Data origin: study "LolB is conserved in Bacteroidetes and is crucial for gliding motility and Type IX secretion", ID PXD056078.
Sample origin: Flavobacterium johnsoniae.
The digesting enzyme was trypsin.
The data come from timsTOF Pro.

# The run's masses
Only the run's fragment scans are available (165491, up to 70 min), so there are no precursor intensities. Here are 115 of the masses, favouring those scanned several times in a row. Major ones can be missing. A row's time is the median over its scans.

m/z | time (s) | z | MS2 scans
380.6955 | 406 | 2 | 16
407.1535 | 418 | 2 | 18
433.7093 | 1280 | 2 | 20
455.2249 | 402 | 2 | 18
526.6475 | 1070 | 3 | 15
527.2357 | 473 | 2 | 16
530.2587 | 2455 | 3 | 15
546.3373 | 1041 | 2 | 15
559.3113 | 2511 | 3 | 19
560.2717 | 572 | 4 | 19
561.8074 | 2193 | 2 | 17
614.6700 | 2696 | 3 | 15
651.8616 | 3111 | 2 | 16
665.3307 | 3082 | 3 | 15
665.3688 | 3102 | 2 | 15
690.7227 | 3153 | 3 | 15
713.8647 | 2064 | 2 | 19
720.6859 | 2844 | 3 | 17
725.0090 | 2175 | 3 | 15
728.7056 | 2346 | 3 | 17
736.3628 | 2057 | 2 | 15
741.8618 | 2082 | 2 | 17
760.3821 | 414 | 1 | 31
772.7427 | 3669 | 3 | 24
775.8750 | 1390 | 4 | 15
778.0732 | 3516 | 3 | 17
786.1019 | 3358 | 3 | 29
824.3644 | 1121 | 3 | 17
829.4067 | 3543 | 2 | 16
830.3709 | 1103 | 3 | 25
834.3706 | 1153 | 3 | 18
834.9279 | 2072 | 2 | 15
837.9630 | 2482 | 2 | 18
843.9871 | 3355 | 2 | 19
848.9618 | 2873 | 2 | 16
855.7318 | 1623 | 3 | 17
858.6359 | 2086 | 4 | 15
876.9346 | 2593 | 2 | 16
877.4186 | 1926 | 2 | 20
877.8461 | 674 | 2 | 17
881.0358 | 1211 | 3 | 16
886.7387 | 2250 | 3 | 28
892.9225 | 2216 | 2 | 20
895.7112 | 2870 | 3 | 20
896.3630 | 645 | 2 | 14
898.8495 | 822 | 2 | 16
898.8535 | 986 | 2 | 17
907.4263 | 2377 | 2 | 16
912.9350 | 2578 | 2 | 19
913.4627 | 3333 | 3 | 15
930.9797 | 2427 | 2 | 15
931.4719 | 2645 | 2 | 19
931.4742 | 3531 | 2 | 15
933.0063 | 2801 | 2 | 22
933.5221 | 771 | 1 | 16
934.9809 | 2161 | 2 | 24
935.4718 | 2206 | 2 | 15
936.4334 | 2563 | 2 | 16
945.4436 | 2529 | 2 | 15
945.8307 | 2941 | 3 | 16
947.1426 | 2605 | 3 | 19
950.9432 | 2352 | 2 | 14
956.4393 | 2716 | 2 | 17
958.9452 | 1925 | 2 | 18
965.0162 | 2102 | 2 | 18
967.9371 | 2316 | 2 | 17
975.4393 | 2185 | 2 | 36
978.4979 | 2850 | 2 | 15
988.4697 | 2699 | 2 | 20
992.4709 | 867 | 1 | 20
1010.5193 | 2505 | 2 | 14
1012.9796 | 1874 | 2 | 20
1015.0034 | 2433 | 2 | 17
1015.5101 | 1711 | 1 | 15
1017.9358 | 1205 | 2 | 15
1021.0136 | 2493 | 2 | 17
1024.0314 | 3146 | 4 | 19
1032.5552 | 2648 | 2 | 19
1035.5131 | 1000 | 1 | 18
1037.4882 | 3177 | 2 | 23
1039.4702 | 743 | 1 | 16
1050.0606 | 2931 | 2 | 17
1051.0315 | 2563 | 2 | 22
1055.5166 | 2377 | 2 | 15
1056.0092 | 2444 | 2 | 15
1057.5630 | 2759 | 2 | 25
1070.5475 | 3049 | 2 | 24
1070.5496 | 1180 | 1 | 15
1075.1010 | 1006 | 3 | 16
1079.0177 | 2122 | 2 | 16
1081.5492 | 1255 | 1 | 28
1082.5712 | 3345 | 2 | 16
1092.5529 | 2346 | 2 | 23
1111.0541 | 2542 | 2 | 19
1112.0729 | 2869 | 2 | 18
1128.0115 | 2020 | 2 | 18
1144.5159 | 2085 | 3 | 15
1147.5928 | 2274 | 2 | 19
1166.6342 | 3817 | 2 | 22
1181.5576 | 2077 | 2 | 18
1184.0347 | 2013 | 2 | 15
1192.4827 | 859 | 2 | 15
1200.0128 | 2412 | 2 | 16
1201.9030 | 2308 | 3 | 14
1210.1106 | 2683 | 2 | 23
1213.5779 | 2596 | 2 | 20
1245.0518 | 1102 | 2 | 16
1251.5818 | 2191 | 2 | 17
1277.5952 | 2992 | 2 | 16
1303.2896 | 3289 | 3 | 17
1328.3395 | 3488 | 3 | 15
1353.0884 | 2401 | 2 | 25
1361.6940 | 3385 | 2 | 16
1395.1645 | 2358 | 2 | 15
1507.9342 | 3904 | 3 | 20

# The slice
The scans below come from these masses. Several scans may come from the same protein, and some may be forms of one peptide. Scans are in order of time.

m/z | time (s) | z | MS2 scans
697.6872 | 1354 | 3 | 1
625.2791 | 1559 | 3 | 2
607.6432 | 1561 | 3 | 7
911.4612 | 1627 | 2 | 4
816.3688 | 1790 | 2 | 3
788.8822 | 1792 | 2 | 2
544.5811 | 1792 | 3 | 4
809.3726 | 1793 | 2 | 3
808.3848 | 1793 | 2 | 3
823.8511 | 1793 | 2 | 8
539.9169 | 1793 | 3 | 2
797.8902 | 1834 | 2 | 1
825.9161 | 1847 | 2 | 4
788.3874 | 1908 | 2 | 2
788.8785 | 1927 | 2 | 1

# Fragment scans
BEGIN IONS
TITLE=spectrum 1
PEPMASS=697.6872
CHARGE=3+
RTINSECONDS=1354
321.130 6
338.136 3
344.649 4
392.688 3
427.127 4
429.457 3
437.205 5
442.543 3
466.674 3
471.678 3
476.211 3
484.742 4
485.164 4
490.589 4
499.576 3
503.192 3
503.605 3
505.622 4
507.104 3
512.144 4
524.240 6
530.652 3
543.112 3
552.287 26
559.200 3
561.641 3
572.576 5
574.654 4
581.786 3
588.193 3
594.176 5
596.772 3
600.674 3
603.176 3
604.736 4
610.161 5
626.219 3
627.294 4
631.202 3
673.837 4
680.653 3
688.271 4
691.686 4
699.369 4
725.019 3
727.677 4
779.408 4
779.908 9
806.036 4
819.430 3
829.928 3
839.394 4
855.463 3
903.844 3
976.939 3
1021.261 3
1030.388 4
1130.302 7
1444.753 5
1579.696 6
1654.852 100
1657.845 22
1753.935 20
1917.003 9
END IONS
Putative IDs:
1) SSYVPLVANDSAENKARNR, probability 90%
What each peak is:
- 1753.935: y16
- 1917.003: y17
- 437.205: b4
- 779.408: y14^2+
- 691.686: parent-H2O^3+
- 338.136: b3
- 819.430: y15-NH3^2+

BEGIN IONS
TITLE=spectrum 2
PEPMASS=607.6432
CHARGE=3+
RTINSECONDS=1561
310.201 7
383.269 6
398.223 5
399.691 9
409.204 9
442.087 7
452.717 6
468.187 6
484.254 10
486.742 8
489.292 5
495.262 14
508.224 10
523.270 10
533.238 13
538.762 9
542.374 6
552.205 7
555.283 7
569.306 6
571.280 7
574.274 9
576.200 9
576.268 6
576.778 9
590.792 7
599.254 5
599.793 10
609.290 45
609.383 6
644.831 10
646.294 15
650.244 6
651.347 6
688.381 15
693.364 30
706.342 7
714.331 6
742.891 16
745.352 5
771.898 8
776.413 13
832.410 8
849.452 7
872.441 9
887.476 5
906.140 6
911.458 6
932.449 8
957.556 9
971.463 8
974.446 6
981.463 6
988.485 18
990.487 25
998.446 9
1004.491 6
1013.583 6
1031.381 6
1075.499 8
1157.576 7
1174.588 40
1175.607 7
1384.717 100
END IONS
Putative IDs:
1) SSYVPLVANDSAENKAR, probability 90%
What each peak is:
- 1384.717: y13
- 1174.588: y11
- 688.381: y6
- 872.441: y8-H2O
- 1075.499: y10
- 1157.576: y11-NH3
- 1004.491: y9

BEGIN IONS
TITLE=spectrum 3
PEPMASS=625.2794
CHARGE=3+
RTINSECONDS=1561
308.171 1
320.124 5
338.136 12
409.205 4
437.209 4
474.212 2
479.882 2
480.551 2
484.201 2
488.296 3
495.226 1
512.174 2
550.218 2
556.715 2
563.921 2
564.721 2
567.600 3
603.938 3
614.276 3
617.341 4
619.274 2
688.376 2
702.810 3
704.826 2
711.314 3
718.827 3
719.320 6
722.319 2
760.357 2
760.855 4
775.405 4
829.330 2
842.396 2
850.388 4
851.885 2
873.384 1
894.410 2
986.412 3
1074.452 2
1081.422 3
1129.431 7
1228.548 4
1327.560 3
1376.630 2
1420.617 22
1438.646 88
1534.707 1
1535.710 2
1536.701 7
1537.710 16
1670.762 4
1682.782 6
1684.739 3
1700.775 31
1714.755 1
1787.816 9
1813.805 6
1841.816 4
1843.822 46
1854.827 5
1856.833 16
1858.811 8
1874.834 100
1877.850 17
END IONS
Relative to scan 1, this peptide measures about 217.22 Da lighter. Shared peaks include that scan's b3 and b4. Moved by the same mass: scan 1's y16 to 1536.701 (y14 here).
Putative IDs:
1) SSYVPLVANDSAENKAR with an iron(III) ion in place of three protons (+52.911 Da) (unlocalised), probability 90%
What each peak is:
- 1420.617: y13-NH3
- 338.136: b3
- 1536.701: y14
- 719.320: y13^2+
- 320.124: b3-H2O
- 775.405: y7
- 437.209: b4
- 617.341: y5
- 850.388: y15^2+
- 488.296: y4
- 1081.422: b10-H2O
- 688.376: y6
- 619.274: parent-H2O^3+
- 564.721: y10^2+

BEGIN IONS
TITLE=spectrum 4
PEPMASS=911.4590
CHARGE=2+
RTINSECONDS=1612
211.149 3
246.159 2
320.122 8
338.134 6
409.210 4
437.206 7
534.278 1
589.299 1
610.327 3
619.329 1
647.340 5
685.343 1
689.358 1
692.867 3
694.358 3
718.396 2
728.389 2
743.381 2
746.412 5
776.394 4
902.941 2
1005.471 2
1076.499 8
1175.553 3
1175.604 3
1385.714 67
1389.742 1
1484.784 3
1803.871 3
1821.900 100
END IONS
Against scan 2, this peptide measures about 1.00 Da heavier. Shifted by that mass: scan 2's y9 to 1005.471, y10 to 1076.499, y13 to 1385.714.
Putative IDs:
1) SSYVPLVANDSAEN[Deamidated]KAR, probability 85%
What each peak is:
- 1821.900: parent
- 1385.714: y13
- 1076.499: y10
- 320.122: b3-H2O
- 437.206: b4
- 338.134: b3
- 746.412: b7
- 647.340: b6
- 409.210: a4
- 776.394: y7
- 1484.784: y14
- 610.327: int. PLVAND
- 1175.553: y11
- 246.159: y2
- 902.941: parent-NH3^2+
- 728.389: b7-H2O
- 1005.471: y9
- 689.358: y6

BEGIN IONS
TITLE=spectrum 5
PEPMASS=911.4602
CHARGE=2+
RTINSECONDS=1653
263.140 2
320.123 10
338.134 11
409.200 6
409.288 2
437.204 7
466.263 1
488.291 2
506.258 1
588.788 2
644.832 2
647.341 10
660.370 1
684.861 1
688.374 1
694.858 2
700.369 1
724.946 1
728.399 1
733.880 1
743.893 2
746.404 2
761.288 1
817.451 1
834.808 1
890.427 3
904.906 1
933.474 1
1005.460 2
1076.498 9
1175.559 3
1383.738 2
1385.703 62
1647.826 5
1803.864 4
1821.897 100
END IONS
Same precursor as scan 4. A modification may sit on another residue here, which would move the fragments between the two sites. Shared peaks include scan 4's b3, b4, b6, b7, y9, y10, y11 and y13.
Putative IDs:
1) SSYVPLVAN[Deamidated]DSAENKAR, probability 99%
What each peak is:
- 1821.897: parent
- 1385.703: y13
- 338.134: b3
- 320.123: b3-H2O
- 647.341: b6
- 1076.498: y10
- 437.204: b4
- 1647.826: y15
- 1175.559: y11
- 890.427: y8
- 1005.460: y9
- 488.291: y4
- 644.832: y12^2+
- 746.404: b7
- 263.140: int. YV
- 688.374: y6
- 817.451: b8
- 733.880: y14-H2O^2+
- 728.399: b7-H2O

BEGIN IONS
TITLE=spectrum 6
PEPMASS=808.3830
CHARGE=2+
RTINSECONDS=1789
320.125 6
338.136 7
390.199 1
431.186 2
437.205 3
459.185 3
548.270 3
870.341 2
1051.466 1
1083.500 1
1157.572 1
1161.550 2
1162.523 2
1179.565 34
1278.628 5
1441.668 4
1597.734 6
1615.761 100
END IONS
Putative IDs:
1) SSYVPLVANDSAENK + a sodium ion in place of a proton (+21.982 Da) (site open), probability 40%
What each peak is:
- 1615.761: parent
- 1179.565: y11
- 338.136: b3
- 320.125: b3-H2O
- 1278.628: y12
- 437.205: b4
- 548.270: y5
- 1162.523: y11-NH3
- 1161.550: y11-H2O
- 1051.466: b10-NH3
- 390.199: y3

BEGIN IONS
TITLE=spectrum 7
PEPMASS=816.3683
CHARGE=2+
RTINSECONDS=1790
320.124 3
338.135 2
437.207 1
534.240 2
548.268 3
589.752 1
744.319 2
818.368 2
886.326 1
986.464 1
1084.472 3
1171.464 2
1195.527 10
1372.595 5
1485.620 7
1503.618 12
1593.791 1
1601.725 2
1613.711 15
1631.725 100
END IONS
Putative IDs:
1) SSYVPLVANDSAENK and a potassium ion in place of a proton (+37.956 Da), position not fixed by the fragments, probability 40%
What each peak is:
- 1631.725: parent
- 1195.527: y11
- 1485.620: b14
- 548.268: y5
- 1084.472: b10
- 320.124: b3-H2O
- 338.135: b3
- 589.752: y11-NH3^2+
- 886.326: y8
- 437.207: b4

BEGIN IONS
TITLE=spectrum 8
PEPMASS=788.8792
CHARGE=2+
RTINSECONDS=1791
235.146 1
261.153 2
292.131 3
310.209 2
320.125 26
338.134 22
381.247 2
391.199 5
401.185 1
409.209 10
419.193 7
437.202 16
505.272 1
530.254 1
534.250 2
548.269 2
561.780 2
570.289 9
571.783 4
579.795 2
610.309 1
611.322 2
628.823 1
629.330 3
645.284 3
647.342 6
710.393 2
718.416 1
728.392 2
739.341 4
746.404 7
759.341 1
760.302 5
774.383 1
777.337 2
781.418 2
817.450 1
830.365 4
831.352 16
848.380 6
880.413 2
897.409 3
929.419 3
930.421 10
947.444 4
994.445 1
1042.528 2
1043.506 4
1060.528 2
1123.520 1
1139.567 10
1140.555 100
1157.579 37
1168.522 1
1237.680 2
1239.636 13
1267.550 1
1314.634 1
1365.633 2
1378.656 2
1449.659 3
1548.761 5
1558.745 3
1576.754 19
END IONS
Relative to scan 2, this peptide measures about 244.16 Da lighter. Moved by the same mass: that scan's y10 to 831.352 (y8 here), y11 to 930.421 (y9 here), y13 to 1140.555 (y11 here).
Putative IDs:
1) SSYVPLVAN[Ammonia-loss]DSAENK, probability 75%
What each peak is:
- 1140.555: y11
- 320.125: b3-H2O
- 338.134: b3
- 1576.754: parent
- 437.202: b4
- 831.352: y8
- 1239.636: y12
- 409.209: a4
- 930.421: y9
- 419.193: b4-H2O
- 746.404: b7
- 647.342: b6
- 760.302: y7
- 1043.506: y10
- 645.284: y6-H2O
- 629.330: b6-H2O
- 728.392: b7-H2O
- 548.269: y5
- 561.780: y11-H2O^2+
- 534.250: b5
- 261.153: y2
- 718.416: a7
- 530.254: y5-H2O
- 817.450: b8
- 1123.520: y11-NH3

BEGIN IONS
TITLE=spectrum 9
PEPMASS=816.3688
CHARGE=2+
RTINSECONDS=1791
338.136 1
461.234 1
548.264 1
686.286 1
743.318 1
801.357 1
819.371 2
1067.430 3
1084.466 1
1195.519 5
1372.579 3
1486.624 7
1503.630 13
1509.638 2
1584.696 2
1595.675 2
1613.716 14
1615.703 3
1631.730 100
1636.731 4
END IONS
Putative IDs:
1) SSYVPLVANDSAENK, carrying a potassium ion in place of a proton (+37.956 Da) at an undetermined site, probability 40%
What each peak is:
- 1631.730: parent
- 1195.519: y11
- 1067.430: b10-NH3
- 461.234: y4
- 338.136: b3
- 1084.466: b10
- 548.264: y5

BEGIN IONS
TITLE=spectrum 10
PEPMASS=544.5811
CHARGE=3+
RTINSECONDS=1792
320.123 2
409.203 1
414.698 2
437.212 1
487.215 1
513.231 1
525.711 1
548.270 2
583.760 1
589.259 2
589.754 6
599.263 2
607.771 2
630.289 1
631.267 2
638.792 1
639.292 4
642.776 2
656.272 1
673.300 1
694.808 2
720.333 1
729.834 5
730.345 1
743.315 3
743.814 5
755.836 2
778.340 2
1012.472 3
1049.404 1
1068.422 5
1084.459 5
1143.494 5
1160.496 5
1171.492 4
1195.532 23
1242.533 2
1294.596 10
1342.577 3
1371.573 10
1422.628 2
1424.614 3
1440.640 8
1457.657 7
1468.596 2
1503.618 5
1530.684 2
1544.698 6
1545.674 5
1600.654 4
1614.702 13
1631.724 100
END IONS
Putative IDs:
1) SSYVPLVANDSAENK, carrying a potassium ion in place of a proton (+37.956 Da) at an undetermined site, probability 90%
What each peak is:
- 1631.724: parent
- 1195.532: y11
- 1371.573: b13
- 1294.596: y12
- 1440.640: y13-NH3
- 1457.657: y13
- 589.754: y11-NH3^2+
- 1544.698: y14
- 1143.494: a11
- 1084.459: b10
- 639.292: y12-NH3^2+
- 1171.492: b11
- 320.123: b3-H2O
- 1242.533: b12
- 589.259: y11-H2O^2+
- 1468.596: b14-NH3
- 548.270: y5
- 638.792: y12-H2O^2+
- 720.333: y13-H2O^2+

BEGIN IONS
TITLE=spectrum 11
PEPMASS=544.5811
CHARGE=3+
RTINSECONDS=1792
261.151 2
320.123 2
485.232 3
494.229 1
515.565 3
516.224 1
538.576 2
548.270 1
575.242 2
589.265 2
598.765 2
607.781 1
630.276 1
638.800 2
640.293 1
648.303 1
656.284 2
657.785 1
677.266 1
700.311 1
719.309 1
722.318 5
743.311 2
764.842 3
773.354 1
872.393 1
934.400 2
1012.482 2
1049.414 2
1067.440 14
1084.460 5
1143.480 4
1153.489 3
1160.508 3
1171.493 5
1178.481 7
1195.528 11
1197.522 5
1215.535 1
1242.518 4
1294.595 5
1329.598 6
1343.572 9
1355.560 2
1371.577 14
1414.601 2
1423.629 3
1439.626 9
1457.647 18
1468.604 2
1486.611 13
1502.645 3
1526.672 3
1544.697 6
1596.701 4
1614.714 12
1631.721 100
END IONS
Same precursor as scan 10 and at about the same time. Shared peaks include that scan's b11, b12, b13, y5, y11, y12, y13 and y14.
Putative IDs:
1) SSYVPLVANDSAENK, carrying a potassium ion in place of a proton (+37.956 Da) at an undetermined site, probability 90%
What each peak is:
- 1631.721: parent
- 1457.647: y13
- 1067.440: b10-NH3
- 1371.577: b13
- 1195.528: y11
- 1439.626: y13-H2O
- 1343.572: a13
- 1178.481: y11-NH3
- 1544.697: y14
- 1294.595: y12
- 1084.460: b10
- 1171.493: b11
- 1242.518: b12
- 1153.489: b11-H2O
- 515.565: y14^3+
- 1526.672: y14-H2O
- 320.123: b3-H2O
- 538.576: parent-H2O^3+
- 589.265: y11-H2O^2+
- 261.151: y2
- 638.800: y12-H2O^2+
- 1468.604: b14-NH3
- 548.270: y5

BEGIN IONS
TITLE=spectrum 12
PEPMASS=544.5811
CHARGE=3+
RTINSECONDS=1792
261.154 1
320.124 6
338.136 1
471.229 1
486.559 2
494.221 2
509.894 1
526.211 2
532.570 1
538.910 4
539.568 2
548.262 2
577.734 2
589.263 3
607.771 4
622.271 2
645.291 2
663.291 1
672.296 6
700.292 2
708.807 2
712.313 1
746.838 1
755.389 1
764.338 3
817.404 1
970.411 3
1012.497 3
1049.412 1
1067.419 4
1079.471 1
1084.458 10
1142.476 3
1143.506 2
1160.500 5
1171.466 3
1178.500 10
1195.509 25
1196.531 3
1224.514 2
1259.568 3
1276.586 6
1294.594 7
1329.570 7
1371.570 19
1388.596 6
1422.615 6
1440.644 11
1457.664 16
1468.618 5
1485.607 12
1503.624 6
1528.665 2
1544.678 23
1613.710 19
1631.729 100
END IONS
Same precursor as scan 10 and at about the same time. A modification may sit on another residue here, which would move the fragments between the two sites. Recurring here: that scan's b10, b11, b13, y5, y11, y12, y13 and y14.
Putative IDs:
1) SSYVPLVANDSAENK, carrying a calcium ion in place of two protons (+37.947 Da) at an undetermined site, probability 90%
What each peak is:
- 1195.509: y11
- 1544.678: y14
- 1371.570: b13
- 1457.664: y13
- 1485.607: b14
- 1440.644: y13-NH3
- 1084.458: b10
- 1178.500: y11-NH3
- 1294.594: y12
- 1276.586: y12-H2O
- 320.124: b3-H2O
- 1067.419: b10-NH3
- 538.910: parent-NH3^3+
- 1171.466: b11
- 764.338: y14-NH3^2+
- 589.263: y11-H2O^2+
- 486.559: y13^3+
- 1224.514: b12-H2O
- 548.262: y5
- 261.154: y2
- 338.136: b3

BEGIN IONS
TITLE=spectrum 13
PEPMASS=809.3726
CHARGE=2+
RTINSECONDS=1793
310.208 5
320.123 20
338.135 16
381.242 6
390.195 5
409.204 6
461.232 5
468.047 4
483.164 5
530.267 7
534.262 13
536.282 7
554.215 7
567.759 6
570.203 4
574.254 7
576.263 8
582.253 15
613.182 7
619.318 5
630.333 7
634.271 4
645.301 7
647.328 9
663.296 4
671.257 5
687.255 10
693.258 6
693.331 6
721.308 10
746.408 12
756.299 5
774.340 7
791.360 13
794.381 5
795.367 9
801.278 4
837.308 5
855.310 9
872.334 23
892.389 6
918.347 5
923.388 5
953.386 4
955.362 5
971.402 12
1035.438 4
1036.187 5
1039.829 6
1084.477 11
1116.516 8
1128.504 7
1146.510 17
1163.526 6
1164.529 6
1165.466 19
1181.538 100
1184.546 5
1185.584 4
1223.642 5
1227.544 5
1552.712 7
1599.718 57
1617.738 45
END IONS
Against scan 2, this peptide measures about 203.18 Da lighter. Moved by the same mass: that scan's y10 to 872.334 (y8 here), y11 to 971.402 (y9 here), y13 to 1181.538 (y11 here).
Putative IDs:
1) SSYVPLVANDSAENK + an aluminium ion in place of three protons (+23.958 Da) (site open), probability 90%
What each peak is:
- 1181.538: y11
- 1617.738: parent
- 872.334: y8
- 320.123: b3-H2O
- 338.135: b3
- 534.262: b5
- 971.402: y9
- 746.408: b7
- 1084.477: y10
- 687.255: y6
- 647.328: b6
- 855.310: y8-NH3
- 530.267: y5-H2O
- 1164.529: y11-NH3
- 1163.526: y11-H2O
- 461.232: y4
- 390.195: y3
- 953.386: y9-H2O

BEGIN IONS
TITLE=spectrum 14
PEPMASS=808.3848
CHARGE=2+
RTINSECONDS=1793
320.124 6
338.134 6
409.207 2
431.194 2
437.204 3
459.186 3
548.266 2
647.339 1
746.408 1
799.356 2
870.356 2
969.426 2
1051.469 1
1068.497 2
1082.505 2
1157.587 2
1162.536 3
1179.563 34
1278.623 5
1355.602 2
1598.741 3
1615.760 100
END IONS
Against scan 13, this peptide measures about 1.98 Da lighter. Recurring here: that scan's b3, b6 and b7. Shifted by that mass: that scan's y8 to 870.356, y9 to 969.426, y10 to 1082.505, y11 to 1179.563.
Putative IDs:
1) SSYVPLVANDSAENK + a sodium ion in place of a proton (+21.982 Da) (site open), probability 90%
What each peak is:
- 1615.760: parent
- 1179.563: y11
- 320.124: b3-H2O
- 338.134: b3
- 1278.623: y12
- 437.204: b4
- 1162.536: y11-NH3
- 870.356: y8
- 409.207: a4
- 548.266: y5
- 969.426: y9
- 1068.497: b10
- 1082.505: y10
- 1355.602: b13
- 1051.469: b10-NH3
- 647.339: b6
- 746.408: b7

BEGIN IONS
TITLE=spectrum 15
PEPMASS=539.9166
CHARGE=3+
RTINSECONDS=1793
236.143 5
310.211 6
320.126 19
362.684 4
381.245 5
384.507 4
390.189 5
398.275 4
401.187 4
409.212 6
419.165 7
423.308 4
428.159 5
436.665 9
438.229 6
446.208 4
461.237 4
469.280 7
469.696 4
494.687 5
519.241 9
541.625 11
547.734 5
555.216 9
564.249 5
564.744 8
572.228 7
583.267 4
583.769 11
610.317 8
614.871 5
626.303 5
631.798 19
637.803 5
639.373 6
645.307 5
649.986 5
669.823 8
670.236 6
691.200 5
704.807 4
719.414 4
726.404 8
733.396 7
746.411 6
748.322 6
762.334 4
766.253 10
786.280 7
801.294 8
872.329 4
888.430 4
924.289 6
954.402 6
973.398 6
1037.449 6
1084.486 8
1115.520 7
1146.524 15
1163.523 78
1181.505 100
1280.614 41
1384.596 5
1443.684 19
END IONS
Putative IDs:
1) SSYVPLVANDSAENK + an aluminium ion in place of three protons (+23.958 Da) (site open), probability 40%
What each peak is:
- 1163.523: y11-H2O
- 1280.614: y12
- 1443.684: y13
- 320.126: b3-H2O
- 631.798: y12-H2O^2+
- 436.665: y8^2+
- 1084.486: y10
- 801.294: y7
- 610.317: int. PLVAND
- 572.228: y5
- 1115.520: b11-H2O
- 310.211: int. VPL
- 670.236: y6-NH3
- 746.411: b7
- 428.159: y8-NH3^2+
- 872.329: y8

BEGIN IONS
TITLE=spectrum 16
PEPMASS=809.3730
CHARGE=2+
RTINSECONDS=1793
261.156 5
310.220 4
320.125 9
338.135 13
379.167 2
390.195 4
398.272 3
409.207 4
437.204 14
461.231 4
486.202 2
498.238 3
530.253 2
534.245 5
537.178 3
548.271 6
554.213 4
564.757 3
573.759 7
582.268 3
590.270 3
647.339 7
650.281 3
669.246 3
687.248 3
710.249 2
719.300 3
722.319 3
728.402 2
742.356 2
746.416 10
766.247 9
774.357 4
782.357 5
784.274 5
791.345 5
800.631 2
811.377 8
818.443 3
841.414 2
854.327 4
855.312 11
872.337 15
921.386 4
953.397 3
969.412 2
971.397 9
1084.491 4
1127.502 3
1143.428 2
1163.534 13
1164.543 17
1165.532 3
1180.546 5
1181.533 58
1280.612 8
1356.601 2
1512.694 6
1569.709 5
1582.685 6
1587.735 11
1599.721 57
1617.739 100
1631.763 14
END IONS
Same precursor as scan 13 and at about the same time. The peaks in common include scan 13's b7, y3, y4, y6, y8, y9, y10 and y11.
Putative IDs:
1) SSYVPLVANDSAENK with an aluminium ion in place of three protons (+23.958 Da); the site is not settled, probability 90%
What each peak is:
- 1617.739: parent
- 1181.533: y11
- 1164.543: y11-H2O isotope
- 872.337: y8
- 437.204: b4
- 338.135: b3
- 1163.534: y11-H2O
- 855.312: y8-NH3
- 746.416: b7
- 320.125: b3-H2O
- 971.397: y9
- 1280.612: y12
- 647.339: b6
- 1512.694: y14-H2O
- 548.271: y5
- 261.156: y2
- 784.274: y7-NH3
- 461.231: y4
- 409.207: a4
- 854.327: y8-H2O
- 390.195: y3
- 1084.491: y10
- 669.246: y6-H2O
- 953.397: y9-H2O
- 582.268: y11-H2O^2+
- 687.248: y6
- 486.202: y9^2+
- 530.253: y5-H2O
- 728.402: b7-H2O

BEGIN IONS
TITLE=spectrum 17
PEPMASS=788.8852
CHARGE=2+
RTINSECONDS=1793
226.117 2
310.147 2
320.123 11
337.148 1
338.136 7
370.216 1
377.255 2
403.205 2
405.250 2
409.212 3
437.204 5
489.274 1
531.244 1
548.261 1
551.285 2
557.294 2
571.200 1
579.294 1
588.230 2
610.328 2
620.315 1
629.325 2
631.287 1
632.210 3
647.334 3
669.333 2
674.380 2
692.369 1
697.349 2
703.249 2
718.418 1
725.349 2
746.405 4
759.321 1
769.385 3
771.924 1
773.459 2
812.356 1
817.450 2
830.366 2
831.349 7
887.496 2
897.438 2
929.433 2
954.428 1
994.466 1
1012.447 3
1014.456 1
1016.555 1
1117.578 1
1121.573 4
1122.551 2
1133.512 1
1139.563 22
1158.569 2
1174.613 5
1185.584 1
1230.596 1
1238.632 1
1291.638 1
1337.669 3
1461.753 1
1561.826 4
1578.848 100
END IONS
Putative IDs:
1) SSYVPLVAN[Ammonia-loss]DSAENK, probability 25%
2) SSYVPLVANDSAEN[Ammonia-loss]K, probability 10%
The site of the modification is ambiguous.
What each peak is, assuming the first:
- 320.123: b3-H2O
- 338.136: b3
- 831.349: y8
- 437.204: b4
- 746.405: b7
- 647.334: b6
- 1012.447: b10-NH3
- 409.212: a4
- 1122.551: y11-H2O
- 629.325: b6-H2O
- 897.438: b9-NH3
- 817.450: b8
- 548.261: y5
- 531.244: y5-NH3
- 620.315: y12^2+
- 718.418: a7

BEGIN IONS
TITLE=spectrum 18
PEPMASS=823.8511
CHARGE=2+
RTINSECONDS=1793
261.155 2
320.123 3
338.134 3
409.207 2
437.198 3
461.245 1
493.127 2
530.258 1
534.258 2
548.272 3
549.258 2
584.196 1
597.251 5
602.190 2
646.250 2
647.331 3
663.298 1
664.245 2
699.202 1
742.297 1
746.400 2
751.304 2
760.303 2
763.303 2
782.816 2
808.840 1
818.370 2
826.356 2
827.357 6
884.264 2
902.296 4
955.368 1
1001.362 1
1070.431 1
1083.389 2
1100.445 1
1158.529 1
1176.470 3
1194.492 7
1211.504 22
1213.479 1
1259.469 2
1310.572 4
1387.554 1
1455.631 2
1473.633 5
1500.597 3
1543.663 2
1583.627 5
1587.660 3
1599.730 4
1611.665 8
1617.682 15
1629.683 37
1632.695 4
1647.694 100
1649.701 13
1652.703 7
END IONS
Putative IDs:
1) SSYVPLVANDSAENK + an iron(III) ion in place of three protons (+52.911 Da) (site open), probability 40%
What each peak is:
- 437.198: b4
- 338.134: b3
- 320.123: b3-H2O
- 647.331: b6
- 548.272: y5
- 1500.597: b14
- 884.264: y8-NH3
- 261.155: y2
- 534.258: b5
- 746.400: b7
- 409.207: a4
- 530.258: y5-H2O

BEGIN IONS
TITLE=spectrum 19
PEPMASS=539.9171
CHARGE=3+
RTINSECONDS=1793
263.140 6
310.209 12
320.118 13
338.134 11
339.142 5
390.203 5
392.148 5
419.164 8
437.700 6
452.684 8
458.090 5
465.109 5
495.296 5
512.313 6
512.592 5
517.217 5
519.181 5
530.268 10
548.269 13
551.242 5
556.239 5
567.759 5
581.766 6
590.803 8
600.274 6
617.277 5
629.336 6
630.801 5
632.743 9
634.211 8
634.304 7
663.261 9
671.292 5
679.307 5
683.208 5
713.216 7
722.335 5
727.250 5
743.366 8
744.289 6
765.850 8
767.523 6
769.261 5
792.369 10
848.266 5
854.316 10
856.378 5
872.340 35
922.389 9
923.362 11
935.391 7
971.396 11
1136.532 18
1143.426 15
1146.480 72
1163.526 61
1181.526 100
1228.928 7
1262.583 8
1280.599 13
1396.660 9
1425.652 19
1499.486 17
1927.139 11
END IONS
The same neutral mass as scan 13, at another charge and at about the same time. Shared peaks include that scan's b3, y3, y8, y9 and y11.
Putative IDs:
1) SSYVPLVANDSAENK plus an aluminium ion in place of three protons (+23.958 Da), site not determined, probability 90%
What each peak is:
- 1181.526: y11
- 1163.526: y11-H2O
- 872.340: y8
- 1425.652: y13-H2O
- 548.269: y5
- 1280.599: y12
- 320.118: b3-H2O
- 310.209: int. VPL
- 338.134: b3
- 971.396: y9
- 854.316: y8-H2O
- 765.850: y14^2+
- 1262.583: y12-H2O
- 263.140: int. YV
- 629.336: b6-H2O
- 392.148: y7-H2O^2+
- 722.335: y13^2+
- 390.203: y3

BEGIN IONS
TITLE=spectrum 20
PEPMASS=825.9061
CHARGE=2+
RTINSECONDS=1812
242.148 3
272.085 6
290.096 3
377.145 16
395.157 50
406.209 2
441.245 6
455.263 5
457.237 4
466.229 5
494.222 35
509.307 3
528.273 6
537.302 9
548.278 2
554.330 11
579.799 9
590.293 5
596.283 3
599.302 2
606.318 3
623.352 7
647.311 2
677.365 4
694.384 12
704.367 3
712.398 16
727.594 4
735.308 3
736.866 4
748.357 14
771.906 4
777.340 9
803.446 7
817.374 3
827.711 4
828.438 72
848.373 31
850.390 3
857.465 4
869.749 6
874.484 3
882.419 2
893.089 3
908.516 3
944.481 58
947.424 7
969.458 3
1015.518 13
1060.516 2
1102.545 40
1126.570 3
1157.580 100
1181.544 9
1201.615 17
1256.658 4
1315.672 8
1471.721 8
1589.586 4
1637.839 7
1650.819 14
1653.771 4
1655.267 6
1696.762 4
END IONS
Putative IDs:
1) [Carbamidomethyl]-SSYVPLVANDSAENK, probability 75%
What each peak is:
- 1157.580: y11
- 395.157: b3
- 494.222: b4
- 848.373: y8
- 377.145: b3-H2O
- 777.340: y7
- 947.424: y9
- 466.229: a4
- 1256.658: y12
- 704.367: b6
- 817.374: parent-NH3^2+
- 874.484: b8
- 1060.516: y10
- 548.278: y5

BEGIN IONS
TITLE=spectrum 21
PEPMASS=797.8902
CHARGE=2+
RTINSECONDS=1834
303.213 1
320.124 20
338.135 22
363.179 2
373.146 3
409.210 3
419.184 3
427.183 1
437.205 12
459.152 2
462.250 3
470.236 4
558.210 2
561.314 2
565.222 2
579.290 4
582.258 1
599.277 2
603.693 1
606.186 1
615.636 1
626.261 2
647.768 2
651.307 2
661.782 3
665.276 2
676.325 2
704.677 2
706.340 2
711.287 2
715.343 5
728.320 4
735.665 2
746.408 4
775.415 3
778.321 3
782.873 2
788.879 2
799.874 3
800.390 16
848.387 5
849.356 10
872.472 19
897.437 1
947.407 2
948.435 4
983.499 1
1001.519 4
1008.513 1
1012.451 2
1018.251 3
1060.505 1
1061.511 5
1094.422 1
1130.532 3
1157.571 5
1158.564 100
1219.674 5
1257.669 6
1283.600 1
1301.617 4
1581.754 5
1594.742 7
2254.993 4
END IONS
Putative IDs:
1) SSYVPLVANDSAEN[Deamidated]K, probability 40%
2) SSYVPLVAN[Deamidated]DSAENK, probability 40%
The site of the modification is ambiguous.
What each peak is, assuming the first:
- 1158.564: y11
- 338.135: b3
- 320.124: b3-H2O
- 437.205: b4
- 849.356: y8
- 1061.511: y10
- 746.408: b7
- 948.435: y9
- 778.321: y7
- 409.210: a4
- 788.879: parent-H2O^2+

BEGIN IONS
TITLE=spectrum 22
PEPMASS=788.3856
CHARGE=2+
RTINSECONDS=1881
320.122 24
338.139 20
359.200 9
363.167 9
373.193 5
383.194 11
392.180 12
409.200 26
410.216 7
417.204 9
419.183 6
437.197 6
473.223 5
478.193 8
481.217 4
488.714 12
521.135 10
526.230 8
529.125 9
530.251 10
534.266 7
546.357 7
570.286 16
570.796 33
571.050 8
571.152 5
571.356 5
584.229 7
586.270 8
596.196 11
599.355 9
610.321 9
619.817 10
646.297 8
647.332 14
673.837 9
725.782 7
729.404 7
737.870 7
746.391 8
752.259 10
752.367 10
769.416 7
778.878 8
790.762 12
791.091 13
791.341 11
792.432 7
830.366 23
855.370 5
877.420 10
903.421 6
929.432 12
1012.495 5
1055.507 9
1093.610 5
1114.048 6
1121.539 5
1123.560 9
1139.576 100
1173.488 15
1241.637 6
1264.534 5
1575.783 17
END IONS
Putative IDs:
1) SSYVPLVANDS[Dehydrated]AENK, probability 20%
2) SSYVPLVANDSAE[Dehydrated]NK, probability 15%
The site of the modification is ambiguous.
What each peak is, assuming the first:
- 1139.576: y11
- 320.122: b3-H2O
- 830.366: y8
- 338.139: b3
- 570.286: y11^2+
- 647.332: b6
- 929.432: y9
- 619.817: y12^2+
- 530.251: y5
- 610.321: int. PLVAND
- 534.266: b5
- 437.197: b4
- 1121.539: y11-H2O

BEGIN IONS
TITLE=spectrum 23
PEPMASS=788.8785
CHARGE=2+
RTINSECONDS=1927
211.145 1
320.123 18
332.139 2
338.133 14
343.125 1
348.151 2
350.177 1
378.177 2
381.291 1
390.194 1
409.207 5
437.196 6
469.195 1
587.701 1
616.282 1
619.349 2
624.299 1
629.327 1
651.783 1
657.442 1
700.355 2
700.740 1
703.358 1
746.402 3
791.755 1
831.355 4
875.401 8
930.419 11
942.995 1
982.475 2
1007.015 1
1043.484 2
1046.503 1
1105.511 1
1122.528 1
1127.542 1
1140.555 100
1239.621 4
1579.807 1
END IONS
Putative IDs:
1) SSYVPLVAN[Ammonia-loss]DSAENK, probability 25%
2) SSYVPLVANDSAEN[Ammonia-loss]K, probability 10%
The site of the modification is ambiguous.
What each peak is, assuming the first:
- 1140.555: y11
- 320.123: b3-H2O
- 338.133: b3
- 930.419: y9
- 437.196: b4
- 409.207: a4
- 831.355: y8
- 1239.621: y12
- 746.402: b7
- 1043.484: y10
- 390.194: y3
- 1122.528: y11-H2O
- 629.327: b6-H2O
- 211.145: int. PL

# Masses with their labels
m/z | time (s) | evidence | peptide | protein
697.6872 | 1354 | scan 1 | SSYVPLVANDSAENKARNR | Chemotaxis protein MotB (A0A1M5SNU0)
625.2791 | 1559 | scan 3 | SSYVPLVANDSAENKAR with an iron(III) ion in place of three protons (+52.911 Da); the site is not settled | Chemotaxis protein MotB (A0A1M5SNU0)
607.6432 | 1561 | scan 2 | SSYVPLVANDSAENKAR | Chemotaxis protein MotB (A0A1M5SNU0)
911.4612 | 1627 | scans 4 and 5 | SSYVPLVAN[Deamidated]DSAENKAR | Chemotaxis protein MotB (A0A1M5SNU0)
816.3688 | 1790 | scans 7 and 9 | SSYVPLVANDSAENK + a potassium ion in place of a proton (+37.956 Da) (site open) (only a guess) | Chemotaxis protein MotB (A0A1M5SNU0), if the peptide is right
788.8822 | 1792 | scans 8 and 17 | SSYVPLVAN[Ammonia-loss]DSAENK (uncertain) | Chemotaxis protein MotB (A0A1M5SNU0), if the peptide is right
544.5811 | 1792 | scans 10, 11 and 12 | SSYVPLVANDSAENK, carrying a potassium ion in place of a proton (+37.956 Da) at an undetermined site | Chemotaxis protein MotB (A0A1M5SNU0)
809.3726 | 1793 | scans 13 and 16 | SSYVPLVANDSAENK with an aluminium ion in place of three protons (+23.958 Da); the site is not settled | Chemotaxis protein MotB (A0A1M5SNU0)
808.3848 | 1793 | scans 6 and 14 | SSYVPLVANDSAENK and a sodium ion in place of a proton (+21.982 Da), position not fixed by the fragments | Chemotaxis protein MotB (A0A1M5SNU0)
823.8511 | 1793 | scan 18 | SSYVPLVANDSAENK + an iron(III) ion in place of three protons (+52.911 Da) (site open) (only a guess) | Chemotaxis protein MotB (A0A1M5SNU0), if the peptide is right
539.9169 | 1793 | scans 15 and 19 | SSYVPLVANDSAENK with an aluminium ion in place of three protons (+23.958 Da); the site is not settled | Chemotaxis protein MotB (A0A1M5SNU0)
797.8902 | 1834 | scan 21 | SSYVPLVANDSAEN[Deamidated]K (site uncertain) | Chemotaxis protein MotB (A0A1M5SNU0)
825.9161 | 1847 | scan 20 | [Carbamidomethyl]-SSYVPLVANDSAENK (uncertain) | Chemotaxis protein MotB (A0A1M5SNU0), if the peptide is right
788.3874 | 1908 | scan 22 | SSYVPLVANDS[Dehydrated]AENK (only a guess) | Chemotaxis protein MotB (A0A1M5SNU0), if the peptide is right
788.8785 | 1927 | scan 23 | SSYVPLVAN[Ammonia-loss]DSAENK (only a guess) | Chemotaxis protein MotB (A0A1M5SNU0), if the peptide is right

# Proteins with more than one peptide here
- Scans 1, 2, 3, 4, 5, 10, 11, 12, 13, 14, 16, 19 and 21: 3 peptides of Chemotaxis protein MotB (SAMN05444388_11065, A0A1M5SNU0). These scans cover residues 233-251 of its 277 residues. Scans 6, 7, 8, 9, 15, 17, 18, 20, 22 and 23 may belong here too.